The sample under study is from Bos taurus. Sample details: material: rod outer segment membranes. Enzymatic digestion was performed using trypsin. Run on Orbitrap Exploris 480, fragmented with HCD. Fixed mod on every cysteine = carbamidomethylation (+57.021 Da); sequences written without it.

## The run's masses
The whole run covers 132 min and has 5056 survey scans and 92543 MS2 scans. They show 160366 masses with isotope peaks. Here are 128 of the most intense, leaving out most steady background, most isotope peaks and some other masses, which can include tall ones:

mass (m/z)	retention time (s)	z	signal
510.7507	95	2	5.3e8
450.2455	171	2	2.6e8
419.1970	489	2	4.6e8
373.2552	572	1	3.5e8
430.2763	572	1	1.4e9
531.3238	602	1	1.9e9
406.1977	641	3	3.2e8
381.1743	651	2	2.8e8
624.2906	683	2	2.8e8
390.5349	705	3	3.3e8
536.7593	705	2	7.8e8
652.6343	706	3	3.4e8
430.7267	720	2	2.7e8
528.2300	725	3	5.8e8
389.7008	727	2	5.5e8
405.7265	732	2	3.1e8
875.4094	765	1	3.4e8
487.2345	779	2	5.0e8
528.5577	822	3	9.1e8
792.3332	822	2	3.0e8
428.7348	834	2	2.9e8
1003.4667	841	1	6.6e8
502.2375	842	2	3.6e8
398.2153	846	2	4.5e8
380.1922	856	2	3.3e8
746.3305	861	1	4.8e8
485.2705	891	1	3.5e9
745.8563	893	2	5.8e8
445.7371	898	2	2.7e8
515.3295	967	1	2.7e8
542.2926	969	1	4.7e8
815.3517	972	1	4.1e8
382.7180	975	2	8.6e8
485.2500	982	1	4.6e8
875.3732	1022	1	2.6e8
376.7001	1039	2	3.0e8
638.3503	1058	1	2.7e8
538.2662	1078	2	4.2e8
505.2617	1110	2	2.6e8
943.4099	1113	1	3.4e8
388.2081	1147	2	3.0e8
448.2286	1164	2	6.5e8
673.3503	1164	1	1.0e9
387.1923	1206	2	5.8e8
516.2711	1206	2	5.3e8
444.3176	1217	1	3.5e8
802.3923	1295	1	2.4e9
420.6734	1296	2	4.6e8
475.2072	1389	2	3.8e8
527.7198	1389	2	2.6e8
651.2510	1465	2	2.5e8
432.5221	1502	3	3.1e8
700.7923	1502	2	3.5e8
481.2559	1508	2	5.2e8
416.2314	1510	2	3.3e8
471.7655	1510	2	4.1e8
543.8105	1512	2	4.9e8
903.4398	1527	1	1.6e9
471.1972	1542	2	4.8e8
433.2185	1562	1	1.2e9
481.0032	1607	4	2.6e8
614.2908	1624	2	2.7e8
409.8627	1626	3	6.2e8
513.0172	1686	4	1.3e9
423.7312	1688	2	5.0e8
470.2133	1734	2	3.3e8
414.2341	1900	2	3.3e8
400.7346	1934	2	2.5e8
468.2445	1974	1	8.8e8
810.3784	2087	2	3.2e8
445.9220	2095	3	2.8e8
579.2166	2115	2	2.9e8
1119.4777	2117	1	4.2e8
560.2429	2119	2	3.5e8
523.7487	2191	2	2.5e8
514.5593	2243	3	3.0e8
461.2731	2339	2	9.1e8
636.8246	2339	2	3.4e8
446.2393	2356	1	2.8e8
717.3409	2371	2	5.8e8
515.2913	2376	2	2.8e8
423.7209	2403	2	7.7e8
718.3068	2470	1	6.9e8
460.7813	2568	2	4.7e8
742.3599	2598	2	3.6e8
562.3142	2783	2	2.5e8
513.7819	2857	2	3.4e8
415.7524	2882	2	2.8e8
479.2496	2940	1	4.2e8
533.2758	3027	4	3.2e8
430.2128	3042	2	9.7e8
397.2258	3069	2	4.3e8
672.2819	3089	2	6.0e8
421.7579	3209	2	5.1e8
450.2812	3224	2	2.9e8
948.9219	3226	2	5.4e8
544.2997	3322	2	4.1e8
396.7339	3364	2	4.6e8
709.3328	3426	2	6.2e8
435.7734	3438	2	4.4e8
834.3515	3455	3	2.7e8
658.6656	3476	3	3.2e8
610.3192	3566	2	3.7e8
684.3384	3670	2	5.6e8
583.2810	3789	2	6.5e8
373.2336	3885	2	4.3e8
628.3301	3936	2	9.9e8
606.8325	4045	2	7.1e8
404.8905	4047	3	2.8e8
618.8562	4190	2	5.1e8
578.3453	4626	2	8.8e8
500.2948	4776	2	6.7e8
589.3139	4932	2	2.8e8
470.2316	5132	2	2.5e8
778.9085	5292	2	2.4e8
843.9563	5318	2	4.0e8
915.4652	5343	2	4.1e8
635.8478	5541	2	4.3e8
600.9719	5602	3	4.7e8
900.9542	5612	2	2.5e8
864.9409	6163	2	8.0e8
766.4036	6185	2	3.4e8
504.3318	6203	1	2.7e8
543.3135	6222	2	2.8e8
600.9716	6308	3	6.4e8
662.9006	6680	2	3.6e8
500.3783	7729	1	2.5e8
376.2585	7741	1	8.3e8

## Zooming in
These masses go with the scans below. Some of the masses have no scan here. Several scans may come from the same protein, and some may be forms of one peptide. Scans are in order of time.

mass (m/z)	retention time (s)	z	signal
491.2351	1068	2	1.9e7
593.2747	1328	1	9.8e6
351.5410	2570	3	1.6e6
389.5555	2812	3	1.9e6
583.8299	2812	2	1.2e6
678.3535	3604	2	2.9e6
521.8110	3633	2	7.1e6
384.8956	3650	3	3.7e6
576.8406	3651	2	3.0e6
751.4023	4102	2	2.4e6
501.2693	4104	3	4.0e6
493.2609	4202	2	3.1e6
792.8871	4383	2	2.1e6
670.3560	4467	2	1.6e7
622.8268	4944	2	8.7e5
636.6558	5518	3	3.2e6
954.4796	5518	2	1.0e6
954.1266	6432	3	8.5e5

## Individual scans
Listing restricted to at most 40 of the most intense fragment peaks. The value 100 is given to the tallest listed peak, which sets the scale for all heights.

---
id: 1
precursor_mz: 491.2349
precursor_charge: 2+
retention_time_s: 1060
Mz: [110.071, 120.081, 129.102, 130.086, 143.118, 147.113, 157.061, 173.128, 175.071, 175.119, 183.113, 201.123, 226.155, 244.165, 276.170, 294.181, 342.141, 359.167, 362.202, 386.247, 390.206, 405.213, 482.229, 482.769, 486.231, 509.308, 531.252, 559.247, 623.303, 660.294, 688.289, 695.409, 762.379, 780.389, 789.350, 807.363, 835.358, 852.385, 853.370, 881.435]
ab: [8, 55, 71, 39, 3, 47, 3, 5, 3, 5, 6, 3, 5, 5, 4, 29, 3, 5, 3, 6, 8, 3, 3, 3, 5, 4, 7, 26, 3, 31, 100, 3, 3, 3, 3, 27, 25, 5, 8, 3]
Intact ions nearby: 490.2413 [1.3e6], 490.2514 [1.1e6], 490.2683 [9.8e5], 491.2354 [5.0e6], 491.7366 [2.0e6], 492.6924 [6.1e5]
Putative peptide: SDRAEEFK (confidence 99%)
Protein: Peroxiredoxin-1 (PRDX1, Q5E947)
Marked peaks: 120.081 immonium F, 129.102 y1-H2O, 130.086 y1-NH3, 147.113 y1, 175.071 a2, 276.170 y2-H2O, 294.181 y2, 342.141 b3-NH3, 359.167 b3, 390.206 y6++, 405.213 y3-H2O, 482.229 prec-H2O++, 486.231 internal RAEE, 531.252 a5, 559.247 b5, 623.303 y5, 660.294 a6, 688.289 b6, 762.379 y6-NH3, 807.363 a7, 835.358 b7

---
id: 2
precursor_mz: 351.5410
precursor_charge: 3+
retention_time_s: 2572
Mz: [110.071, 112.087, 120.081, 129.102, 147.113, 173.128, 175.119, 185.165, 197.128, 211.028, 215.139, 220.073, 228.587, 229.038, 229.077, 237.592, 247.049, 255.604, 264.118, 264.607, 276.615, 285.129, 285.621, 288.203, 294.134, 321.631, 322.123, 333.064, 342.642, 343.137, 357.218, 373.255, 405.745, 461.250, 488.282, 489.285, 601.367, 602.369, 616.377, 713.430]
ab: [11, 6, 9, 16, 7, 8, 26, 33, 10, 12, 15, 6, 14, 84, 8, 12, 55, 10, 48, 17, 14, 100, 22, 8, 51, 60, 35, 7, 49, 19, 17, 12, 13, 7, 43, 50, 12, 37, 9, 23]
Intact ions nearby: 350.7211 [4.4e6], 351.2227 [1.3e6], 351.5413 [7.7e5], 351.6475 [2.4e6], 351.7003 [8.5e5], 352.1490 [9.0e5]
Putative peptide: LEPPKAEIR (confidence 99%)
Protein: Retinal rod rhodopsin-sensitive cGMP 3',5'-cyclic phosphodiesterase subunit gamma (PDE6G, P04972)
Marked peaks: 112.087 immonium R-NH3, 175.119 y1, 215.139 a2, 288.203 y2, 357.218 y6++, 405.745 y7++, 488.282 y4, 616.377 y5, 713.430 y6

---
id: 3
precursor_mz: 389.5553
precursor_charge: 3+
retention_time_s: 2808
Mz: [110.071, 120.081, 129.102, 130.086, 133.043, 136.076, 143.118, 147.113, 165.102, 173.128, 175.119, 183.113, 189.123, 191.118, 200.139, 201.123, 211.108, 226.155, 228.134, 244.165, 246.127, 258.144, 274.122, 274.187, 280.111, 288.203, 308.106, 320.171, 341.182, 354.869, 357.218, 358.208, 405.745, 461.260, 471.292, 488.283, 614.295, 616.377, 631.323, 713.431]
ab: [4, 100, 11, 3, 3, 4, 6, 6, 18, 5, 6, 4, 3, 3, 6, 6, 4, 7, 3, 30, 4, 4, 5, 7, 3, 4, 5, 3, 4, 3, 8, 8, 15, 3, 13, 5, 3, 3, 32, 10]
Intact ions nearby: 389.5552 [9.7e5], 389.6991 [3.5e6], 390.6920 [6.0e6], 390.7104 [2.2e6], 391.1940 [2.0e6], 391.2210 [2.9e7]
Against scan 2, the neutral mass is about 114.04 Da heavier. Shared peaks include that scan's y1, y2, y4, y5, y6, y6++ and y7++.
Putative peptide: NLEPPKAEIR (confidence 99%)
Protein: Retinal rod rhodopsin-sensitive cGMP 3',5'-cyclic phosphodiesterase subunit gamma (PDE6G, P04972)
Marked peaks: 175.119 y1, 200.139 a2, 211.108 b2-NH3, 228.134 b2, 288.203 y2, 357.218 y6++, 405.745 y7++, 461.260 y8-H2O++, 488.283 y4, 616.377 y5, 713.431 y6

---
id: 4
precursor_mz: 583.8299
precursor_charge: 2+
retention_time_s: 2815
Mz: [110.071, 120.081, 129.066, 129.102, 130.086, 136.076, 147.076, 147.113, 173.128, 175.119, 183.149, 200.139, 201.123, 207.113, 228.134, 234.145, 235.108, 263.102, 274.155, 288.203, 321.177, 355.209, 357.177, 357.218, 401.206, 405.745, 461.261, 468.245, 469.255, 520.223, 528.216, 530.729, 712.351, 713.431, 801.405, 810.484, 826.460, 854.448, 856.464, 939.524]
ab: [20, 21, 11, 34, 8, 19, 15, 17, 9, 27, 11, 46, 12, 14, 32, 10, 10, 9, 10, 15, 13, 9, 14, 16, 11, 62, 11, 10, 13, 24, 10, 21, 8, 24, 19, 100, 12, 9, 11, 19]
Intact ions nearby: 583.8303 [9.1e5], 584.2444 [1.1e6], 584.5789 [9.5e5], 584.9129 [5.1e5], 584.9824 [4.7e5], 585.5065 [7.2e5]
The same neutral mass as scan 3, at another charge and at about the same time. Recurring here: scan 3's b2, y1, y2, y6, y6++ and y7++.
Putative peptide: NLEPPKAEIR (confidence 98%)
Protein: Retinal rod rhodopsin-sensitive cGMP 3',5'-cyclic phosphodiesterase subunit gamma (PDE6G, P04972)
Marked peaks: 175.119 y1, 200.139 a2, 228.134 b2, 288.203 y2, 357.177 b3, 357.218 y6++, 405.745 y7++, 461.261 y8-H2O++, 713.431 y6, 810.484 y7, 939.524 y8

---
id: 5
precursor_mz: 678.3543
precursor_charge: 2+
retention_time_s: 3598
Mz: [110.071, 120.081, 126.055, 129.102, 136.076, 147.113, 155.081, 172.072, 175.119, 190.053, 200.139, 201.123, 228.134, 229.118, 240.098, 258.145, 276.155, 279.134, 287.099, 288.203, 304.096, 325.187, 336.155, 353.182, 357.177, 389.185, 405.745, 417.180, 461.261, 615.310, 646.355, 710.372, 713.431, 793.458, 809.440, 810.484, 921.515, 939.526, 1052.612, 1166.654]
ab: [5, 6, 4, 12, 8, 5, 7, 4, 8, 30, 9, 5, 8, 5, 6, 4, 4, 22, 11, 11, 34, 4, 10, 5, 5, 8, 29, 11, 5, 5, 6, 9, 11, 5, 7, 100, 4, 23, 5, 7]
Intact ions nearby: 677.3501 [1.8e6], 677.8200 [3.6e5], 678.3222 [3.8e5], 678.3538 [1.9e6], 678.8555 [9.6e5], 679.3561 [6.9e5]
Compared with scan 4, this peptide measures about 189.05 Da heavier. The peaks in common include scan 4's y1, y2, y6, y7, y7++ and y8. Shifted by that mass: that scan's b2 to 417.180 (b3 here).
Putative peptide: (ac)-M(ox)NLEPPKAEIR (confidence 99%)
Protein: Retinal rod rhodopsin-sensitive cGMP 3',5'-cyclic phosphodiesterase subunit gamma (PDE6G, P04972)
Marked peaks: 175.119 y1, 190.053 b1, 200.139 internal KA, 228.134 internal NL, 240.098 b2-CH4SO, 288.203 y2, 304.096 b2, 353.182 b3-CH4SO, 357.177 internal NLE, 389.185 a3, 405.745 y7++, 417.180 b3, 461.261 y8-H2O++, 646.355 prec-CH4SO++, 713.431 y6, 793.458 y7-NH3, 810.484 y7, 921.515 y8-H2O, 939.526 y8, 1052.612 y9, 1166.654 y10

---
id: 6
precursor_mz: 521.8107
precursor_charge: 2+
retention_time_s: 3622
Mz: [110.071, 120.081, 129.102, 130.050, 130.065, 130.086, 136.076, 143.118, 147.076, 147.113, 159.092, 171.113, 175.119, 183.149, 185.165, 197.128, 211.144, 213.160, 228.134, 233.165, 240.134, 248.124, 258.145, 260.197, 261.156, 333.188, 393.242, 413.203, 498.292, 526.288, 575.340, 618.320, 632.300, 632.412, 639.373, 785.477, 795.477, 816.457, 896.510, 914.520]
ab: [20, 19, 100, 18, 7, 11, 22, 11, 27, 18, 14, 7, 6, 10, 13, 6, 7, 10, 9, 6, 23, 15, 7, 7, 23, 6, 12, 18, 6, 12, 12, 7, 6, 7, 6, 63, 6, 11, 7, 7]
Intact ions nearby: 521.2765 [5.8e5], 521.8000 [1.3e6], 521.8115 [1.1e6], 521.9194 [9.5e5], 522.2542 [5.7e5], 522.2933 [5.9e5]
Putative peptide: KEPISDILK (confidence 99%)
Protein: Ectonucleotide pyrophosphatase/phosphodiesterase family member 1 (ENPP1, F1MNS5)
Marked peaks: 129.102 y1-H2O, 130.086 y1-NH3, 147.113 y1, 240.134 b2-H2O, 258.145 b2, 260.197 y2, 393.242 y7++, 413.203 internal PISD, 526.288 internal PISDI, 575.340 y5, 639.373 internal PISDIL, 785.477 y7, 896.510 b8, 914.520 y8

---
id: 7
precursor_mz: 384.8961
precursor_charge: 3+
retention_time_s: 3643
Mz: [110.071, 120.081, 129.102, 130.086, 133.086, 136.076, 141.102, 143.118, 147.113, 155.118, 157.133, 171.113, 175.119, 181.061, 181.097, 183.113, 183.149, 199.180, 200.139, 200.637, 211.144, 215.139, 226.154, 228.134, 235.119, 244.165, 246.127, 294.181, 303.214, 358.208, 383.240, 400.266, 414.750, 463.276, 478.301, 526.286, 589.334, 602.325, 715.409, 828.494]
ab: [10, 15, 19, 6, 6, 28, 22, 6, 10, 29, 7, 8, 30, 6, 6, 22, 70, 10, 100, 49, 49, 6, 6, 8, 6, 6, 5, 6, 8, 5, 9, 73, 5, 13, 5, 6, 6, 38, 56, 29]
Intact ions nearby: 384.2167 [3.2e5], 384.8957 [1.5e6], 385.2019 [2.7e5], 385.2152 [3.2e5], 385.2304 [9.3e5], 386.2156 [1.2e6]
Putative peptide: NIPLISDPKR (confidence 99%)
Protein: Peroxiredoxin-1 (PRDX1, Q5E947)
Marked peaks: 175.119 y1, 183.149 internal IP-CO, 200.139 a2, 200.637 y3++, 211.144 internal IP, 226.154 internal PK, 228.134 b2, 303.214 y2, 358.208 y6++, 383.240 y3-NH3, 400.266 y3, 414.750 y7++, 463.276 y8++, 526.286 internal PLISD, 602.325 y5, 715.409 y6, 828.494 y7

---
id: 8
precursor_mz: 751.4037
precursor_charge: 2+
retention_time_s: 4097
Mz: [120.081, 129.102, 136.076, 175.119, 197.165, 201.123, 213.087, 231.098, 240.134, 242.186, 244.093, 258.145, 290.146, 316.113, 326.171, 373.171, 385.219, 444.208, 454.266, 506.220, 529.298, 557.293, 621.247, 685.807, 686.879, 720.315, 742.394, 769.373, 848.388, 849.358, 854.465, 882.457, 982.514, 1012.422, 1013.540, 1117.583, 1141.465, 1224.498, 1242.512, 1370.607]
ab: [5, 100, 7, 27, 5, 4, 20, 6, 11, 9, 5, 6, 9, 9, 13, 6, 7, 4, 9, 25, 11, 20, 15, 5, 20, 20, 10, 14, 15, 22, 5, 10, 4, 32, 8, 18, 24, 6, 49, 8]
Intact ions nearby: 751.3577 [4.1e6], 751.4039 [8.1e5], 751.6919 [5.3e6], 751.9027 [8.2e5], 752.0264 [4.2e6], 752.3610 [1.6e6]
Putative peptide: EVRPLVQCPFTR (confidence 90%)
Protein: Ectonucleotide pyrophosphatase/phosphodiesterase family member 1 (ENPP1, F1MNS5)
Marked peaks: 120.081 immonium F, 175.119 y1, 201.123 a2, 385.219 b3, 686.879 y11++, 742.394 prec-H2O++, 982.514 b8, 1117.583 y9

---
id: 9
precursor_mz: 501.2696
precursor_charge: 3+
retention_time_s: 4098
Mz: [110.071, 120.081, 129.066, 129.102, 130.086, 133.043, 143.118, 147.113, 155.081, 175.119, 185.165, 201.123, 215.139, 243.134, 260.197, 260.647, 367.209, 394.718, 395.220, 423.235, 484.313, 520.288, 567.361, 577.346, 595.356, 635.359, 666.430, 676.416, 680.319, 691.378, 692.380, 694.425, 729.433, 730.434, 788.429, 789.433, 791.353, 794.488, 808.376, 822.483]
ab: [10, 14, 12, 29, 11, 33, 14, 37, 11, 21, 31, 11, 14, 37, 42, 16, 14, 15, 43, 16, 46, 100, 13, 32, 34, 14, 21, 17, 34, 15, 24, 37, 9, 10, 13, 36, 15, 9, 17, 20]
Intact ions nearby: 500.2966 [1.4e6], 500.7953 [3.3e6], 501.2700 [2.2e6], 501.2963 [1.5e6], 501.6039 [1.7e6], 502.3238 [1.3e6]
Putative peptide: EVRPLVQCPFTR (confidence 99%)
Protein: Ectonucleotide pyrophosphatase/phosphodiesterase family member 1 (ENPP1, F1MNS5)
Marked peaks: 120.081 immonium F, 133.043 immonium C(cam), 175.119 y1, 201.123 a2, 260.647 y4++, 367.209 b3-H2O, 423.235 y3, 520.288 y4, 567.361 a5, 577.346 b5-H2O, 595.356 b5, 666.430 a6, 676.416 b6-H2O, 680.319 y5, 694.425 b6, 791.353 y6-NH3, 794.488 a7, 808.376 y6, 822.483 b7

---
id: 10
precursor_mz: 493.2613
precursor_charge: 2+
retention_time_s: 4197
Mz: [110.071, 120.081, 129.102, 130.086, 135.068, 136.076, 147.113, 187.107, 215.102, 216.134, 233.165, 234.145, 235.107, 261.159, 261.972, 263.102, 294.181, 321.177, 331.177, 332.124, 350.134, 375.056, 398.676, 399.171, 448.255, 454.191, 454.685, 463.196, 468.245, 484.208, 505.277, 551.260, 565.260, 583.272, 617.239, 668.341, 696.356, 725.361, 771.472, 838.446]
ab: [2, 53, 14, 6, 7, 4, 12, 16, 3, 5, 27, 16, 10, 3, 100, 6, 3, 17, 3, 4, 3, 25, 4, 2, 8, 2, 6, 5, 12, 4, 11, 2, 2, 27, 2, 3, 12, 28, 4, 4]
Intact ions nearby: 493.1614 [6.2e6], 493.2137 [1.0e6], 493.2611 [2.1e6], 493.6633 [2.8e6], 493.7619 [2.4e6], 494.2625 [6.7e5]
Putative peptide: FIGYGPGFK (confidence 99%)
Protein: Ectonucleotide pyrophosphatase/phosphodiesterase family member 1 (ENPP1, F1MNS5)
Marked peaks: 120.081 immonium F, 129.102 y1-H2O, 130.086 y1-NH3, 136.076 immonium Y, 147.113 y1, 233.165 a2, 261.159 b2, 294.181 y2, 448.255 y4, 505.277 y5, 668.341 y6, 725.361 y7, 838.446 y8

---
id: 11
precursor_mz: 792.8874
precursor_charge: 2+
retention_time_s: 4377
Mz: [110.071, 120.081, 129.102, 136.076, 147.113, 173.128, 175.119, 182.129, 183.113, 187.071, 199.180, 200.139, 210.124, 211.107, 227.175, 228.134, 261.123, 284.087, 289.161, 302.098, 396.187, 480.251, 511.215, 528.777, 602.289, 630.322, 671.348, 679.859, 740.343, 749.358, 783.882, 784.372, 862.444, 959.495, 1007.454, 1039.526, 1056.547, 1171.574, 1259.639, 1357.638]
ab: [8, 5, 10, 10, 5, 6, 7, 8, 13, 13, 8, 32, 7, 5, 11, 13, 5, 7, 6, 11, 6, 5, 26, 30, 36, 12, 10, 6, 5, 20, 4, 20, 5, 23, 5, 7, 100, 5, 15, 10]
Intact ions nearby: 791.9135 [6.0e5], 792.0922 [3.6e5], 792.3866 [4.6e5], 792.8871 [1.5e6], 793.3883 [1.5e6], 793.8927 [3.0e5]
Putative peptide: unknown

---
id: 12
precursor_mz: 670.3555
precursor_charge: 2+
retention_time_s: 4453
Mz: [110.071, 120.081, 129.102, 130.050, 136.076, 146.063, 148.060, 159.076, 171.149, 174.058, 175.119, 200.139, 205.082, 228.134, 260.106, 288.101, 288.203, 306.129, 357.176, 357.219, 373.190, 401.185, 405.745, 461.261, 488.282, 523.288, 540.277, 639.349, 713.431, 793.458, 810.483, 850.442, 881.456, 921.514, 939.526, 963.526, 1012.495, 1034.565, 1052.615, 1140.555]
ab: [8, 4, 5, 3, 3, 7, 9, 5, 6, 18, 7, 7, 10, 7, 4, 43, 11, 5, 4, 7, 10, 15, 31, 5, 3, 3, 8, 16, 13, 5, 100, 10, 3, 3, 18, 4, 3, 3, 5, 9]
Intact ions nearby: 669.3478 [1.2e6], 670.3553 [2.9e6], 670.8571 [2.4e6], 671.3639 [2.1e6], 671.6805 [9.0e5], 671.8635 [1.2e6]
Against scan 5, this peptide measures about 16.00 Da lighter. Recurring here: that scan's y1, y2, y6, y7, y7++, y8 and y9. Shifted by that mass: scan 5's b1 to 174.058, b2 to 288.101, b3 to 401.185.
Putative peptide: (ac)-MNLEPPKAEIR (confidence 99%)
Protein: Retinal rod rhodopsin-sensitive cGMP 3',5'-cyclic phosphodiesterase subunit gamma (PDE6G, P04972)
Marked peaks: 146.063 a1, 174.058 b1, 175.119 y1, 200.139 internal KA, 228.134 internal NL, 260.106 a2, 288.101 b2, 288.203 y2, 357.176 internal NLE, 357.219 y6++, 373.190 a3, 401.185 b3, 405.745 y7++, 461.261 y8-H2O++, 488.282 y4, 523.288 internal PPKAE, 713.431 y6, 793.458 y7-NH3, 810.483 y7, 921.514 y8-H2O, 939.526 y8, 1052.615 y9

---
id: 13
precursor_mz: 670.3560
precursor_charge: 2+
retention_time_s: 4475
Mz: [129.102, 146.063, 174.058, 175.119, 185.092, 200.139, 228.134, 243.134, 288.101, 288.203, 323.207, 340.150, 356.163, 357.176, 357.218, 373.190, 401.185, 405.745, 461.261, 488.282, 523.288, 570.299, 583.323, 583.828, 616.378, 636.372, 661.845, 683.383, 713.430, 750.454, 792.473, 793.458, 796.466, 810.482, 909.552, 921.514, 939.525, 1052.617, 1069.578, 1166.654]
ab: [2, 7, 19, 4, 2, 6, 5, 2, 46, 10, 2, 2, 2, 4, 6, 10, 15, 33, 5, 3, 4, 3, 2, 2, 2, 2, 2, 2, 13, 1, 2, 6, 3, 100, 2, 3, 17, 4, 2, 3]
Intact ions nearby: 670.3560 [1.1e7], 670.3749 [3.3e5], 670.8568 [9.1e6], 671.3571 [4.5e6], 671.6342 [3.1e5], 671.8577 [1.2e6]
The same precursor as scan 12 and at about the same time. Recurring here: scan 12's y2, y4, y6, y6++, y7, y7++, y8 and y9.
Putative peptide: (ac)-MNLEPPKAEIR (confidence 99%)
Protein: Retinal rod rhodopsin-sensitive cGMP 3',5'-cyclic phosphodiesterase subunit gamma (PDE6G, P04972)
Marked peaks: 146.063 a1, 174.058 b1, 175.119 y1, 200.139 internal KA, 228.134 internal NL, 243.134 internal LE, 288.101 b2, 288.203 y2, 323.207 internal PPK, 357.176 internal NLE, 357.218 y6++, 373.190 a3, 401.185 b3, 405.745 y7++, 461.261 y8-H2O++, 488.282 y4, 523.288 internal PPKAE, 583.828 y10++, 616.378 y5, 636.372 internal PPKAEI, 661.845 prec-NH3++, 713.430 y6, 792.473 y7-H2O, 793.458 y7-NH3, 810.482 y7, 921.514 y8-H2O, 939.525 y8, 1052.617 y9, 1166.654 y10

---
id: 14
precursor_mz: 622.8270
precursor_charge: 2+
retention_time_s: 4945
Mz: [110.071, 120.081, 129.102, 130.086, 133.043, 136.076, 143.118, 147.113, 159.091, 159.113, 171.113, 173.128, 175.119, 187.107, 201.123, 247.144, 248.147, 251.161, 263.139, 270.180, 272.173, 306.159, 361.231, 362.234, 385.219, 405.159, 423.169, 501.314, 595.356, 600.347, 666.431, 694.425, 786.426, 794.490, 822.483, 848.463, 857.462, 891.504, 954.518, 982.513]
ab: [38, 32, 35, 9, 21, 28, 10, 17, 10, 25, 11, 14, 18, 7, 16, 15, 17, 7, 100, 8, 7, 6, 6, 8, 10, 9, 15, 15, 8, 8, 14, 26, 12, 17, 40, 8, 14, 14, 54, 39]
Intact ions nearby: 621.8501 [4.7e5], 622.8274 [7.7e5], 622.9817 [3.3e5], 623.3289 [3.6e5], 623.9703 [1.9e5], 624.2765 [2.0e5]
Relative to scan 9, this peptide measures about 257.15 Da lighter. Shared peaks include scan 9's b5, b6 and b7. Moved by the same mass: scan 9's y4 to 263.139 (y2 here), y5 to 423.169 (y3 here).
Putative peptide: EVRPLVQCPF (confidence 98%)
Protein: Ectonucleotide pyrophosphatase/phosphodiesterase family member 1 (ENPP1, F1MNS5)
Marked peaks: 120.081 immonium F, 133.043 immonium C(cam), 201.123 a2, 263.139 y2, 385.219 b3, 405.159 y3-H2O, 423.169 y3, 595.356 b5, 666.431 a6, 694.425 b6, 794.490 a7, 822.483 b7, 954.518 a8, 982.513 b8

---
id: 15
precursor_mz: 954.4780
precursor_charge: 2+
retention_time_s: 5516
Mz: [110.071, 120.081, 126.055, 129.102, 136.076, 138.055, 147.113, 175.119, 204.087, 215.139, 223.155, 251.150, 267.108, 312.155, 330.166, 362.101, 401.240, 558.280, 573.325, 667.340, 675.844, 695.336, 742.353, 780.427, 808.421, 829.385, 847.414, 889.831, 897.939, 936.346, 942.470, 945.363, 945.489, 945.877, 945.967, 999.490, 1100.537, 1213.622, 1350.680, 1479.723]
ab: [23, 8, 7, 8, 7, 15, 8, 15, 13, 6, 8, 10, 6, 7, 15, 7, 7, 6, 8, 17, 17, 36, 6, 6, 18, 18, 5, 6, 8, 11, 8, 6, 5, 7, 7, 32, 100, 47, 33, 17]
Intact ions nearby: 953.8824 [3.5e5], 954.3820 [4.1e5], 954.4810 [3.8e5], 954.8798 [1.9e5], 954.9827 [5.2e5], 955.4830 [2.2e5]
Putative peptide: ITDVEHITGLSFYQER (confidence 99%)
Protein: Ectonucleotide pyrophosphatase/phosphodiesterase family member 1 (ENPP1, F1MNS5)
Marked peaks: 110.071 immonium H, 120.081 immonium F, 136.076 immonium Y, 175.119 y1, 215.139 b2, 223.155 internal HI-CO, 251.150 internal HI, 267.108 internal EH, 312.155 b3-H2O, 330.166 b3, 558.280 b5, 667.340 a6, 675.844 y11++, 695.336 b6, 742.353 y5, 780.427 a7, 808.421 b7, 829.385 y6, 847.414 y14++, 897.939 y15++, 942.470 y7, 945.967 prec-NH3++, 999.490 y8, 1100.537 y9, 1213.622 y10, 1350.680 y11, 1479.723 y12

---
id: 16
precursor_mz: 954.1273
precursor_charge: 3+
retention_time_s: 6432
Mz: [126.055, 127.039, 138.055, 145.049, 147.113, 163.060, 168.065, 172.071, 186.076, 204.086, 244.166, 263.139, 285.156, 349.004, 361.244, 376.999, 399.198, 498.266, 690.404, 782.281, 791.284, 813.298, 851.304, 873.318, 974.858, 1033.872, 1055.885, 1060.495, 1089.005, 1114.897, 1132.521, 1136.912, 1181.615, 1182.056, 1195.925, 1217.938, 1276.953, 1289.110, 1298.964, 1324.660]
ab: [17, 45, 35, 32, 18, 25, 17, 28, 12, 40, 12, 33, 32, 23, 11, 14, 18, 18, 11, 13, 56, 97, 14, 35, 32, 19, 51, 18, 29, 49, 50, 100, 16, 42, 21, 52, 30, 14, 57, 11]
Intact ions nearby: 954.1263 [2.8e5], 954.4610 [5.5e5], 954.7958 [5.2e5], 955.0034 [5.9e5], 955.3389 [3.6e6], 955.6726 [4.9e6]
Putative peptide: NGLNVVSGPVFDSDYDGRYDSLETLK (confidence 90%)
Protein: Ectonucleotide pyrophosphatase/phosphodiesterase family member 1 (ENPP1, F1MNS5)
Marked peaks: 147.113 y1, 172.071 b2, 285.156 b3, 361.244 y3, 399.198 b4, 498.266 b5, 690.404 y6, 1060.495 y18++, 1089.005 y19++, 1132.521 y20++, 1181.615 y10, 1182.056 y21++

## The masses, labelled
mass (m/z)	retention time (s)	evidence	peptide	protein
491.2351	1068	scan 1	SDRAEEFK	PRDX1
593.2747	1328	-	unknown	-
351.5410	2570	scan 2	LEPPKAEIR	PDE6G
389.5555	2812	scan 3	NLEPPKAEIR	PDE6G
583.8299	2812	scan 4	NLEPPKAEIR	PDE6G
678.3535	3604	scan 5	(ac)-M(ox)NLEPPKAEIR	PDE6G
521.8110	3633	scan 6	KEPISDILK	ENPP1
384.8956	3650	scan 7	NIPLISDPKR	PRDX1
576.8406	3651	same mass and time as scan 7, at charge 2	NIPLISDPKR	PRDX1
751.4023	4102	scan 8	EVRPLVQCPFTR	ENPP1
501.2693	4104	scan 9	EVRPLVQCPFTR	ENPP1
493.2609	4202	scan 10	FIGYGPGFK	ENPP1
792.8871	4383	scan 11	unknown	-
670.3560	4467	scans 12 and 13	(ac)-MNLEPPKAEIR	PDE6G
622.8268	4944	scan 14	EVRPLVQCPF	ENPP1
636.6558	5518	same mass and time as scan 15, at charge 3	ITDVEHITGLSFYQER	ENPP1
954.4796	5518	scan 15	ITDVEHITGLSFYQER	ENPP1
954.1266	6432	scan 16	NGLNVVSGPVFDSDYDGRYDSLETLK	ENPP1

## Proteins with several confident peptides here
- Scans 1 and 7: 2 peptides of Peroxiredoxin-1 (PRDX1, Q5E947). These scans cover residues 60-67 and 101-110 of its 199 residues.
- Scans 2, 3, 4, 5, 12 and 13: 3 peptides of Retinal rod rhodopsin-sensitive cGMP 3',5'-cyclic phosphodiesterase subunit gamma (PDE6G, P04972). These scans cover residues 1-11 of its 87 residues.
- Scans 6, 8, 9, 10, 14, 15 and 16: 6 peptides of Ectonucleotide pyrophosphatase/phosphodiesterase family member 1 (ENPP1, F1MNS5). These scans cover residues 548-556, 607-618, 788-813 and 888-912 of its 924 residues.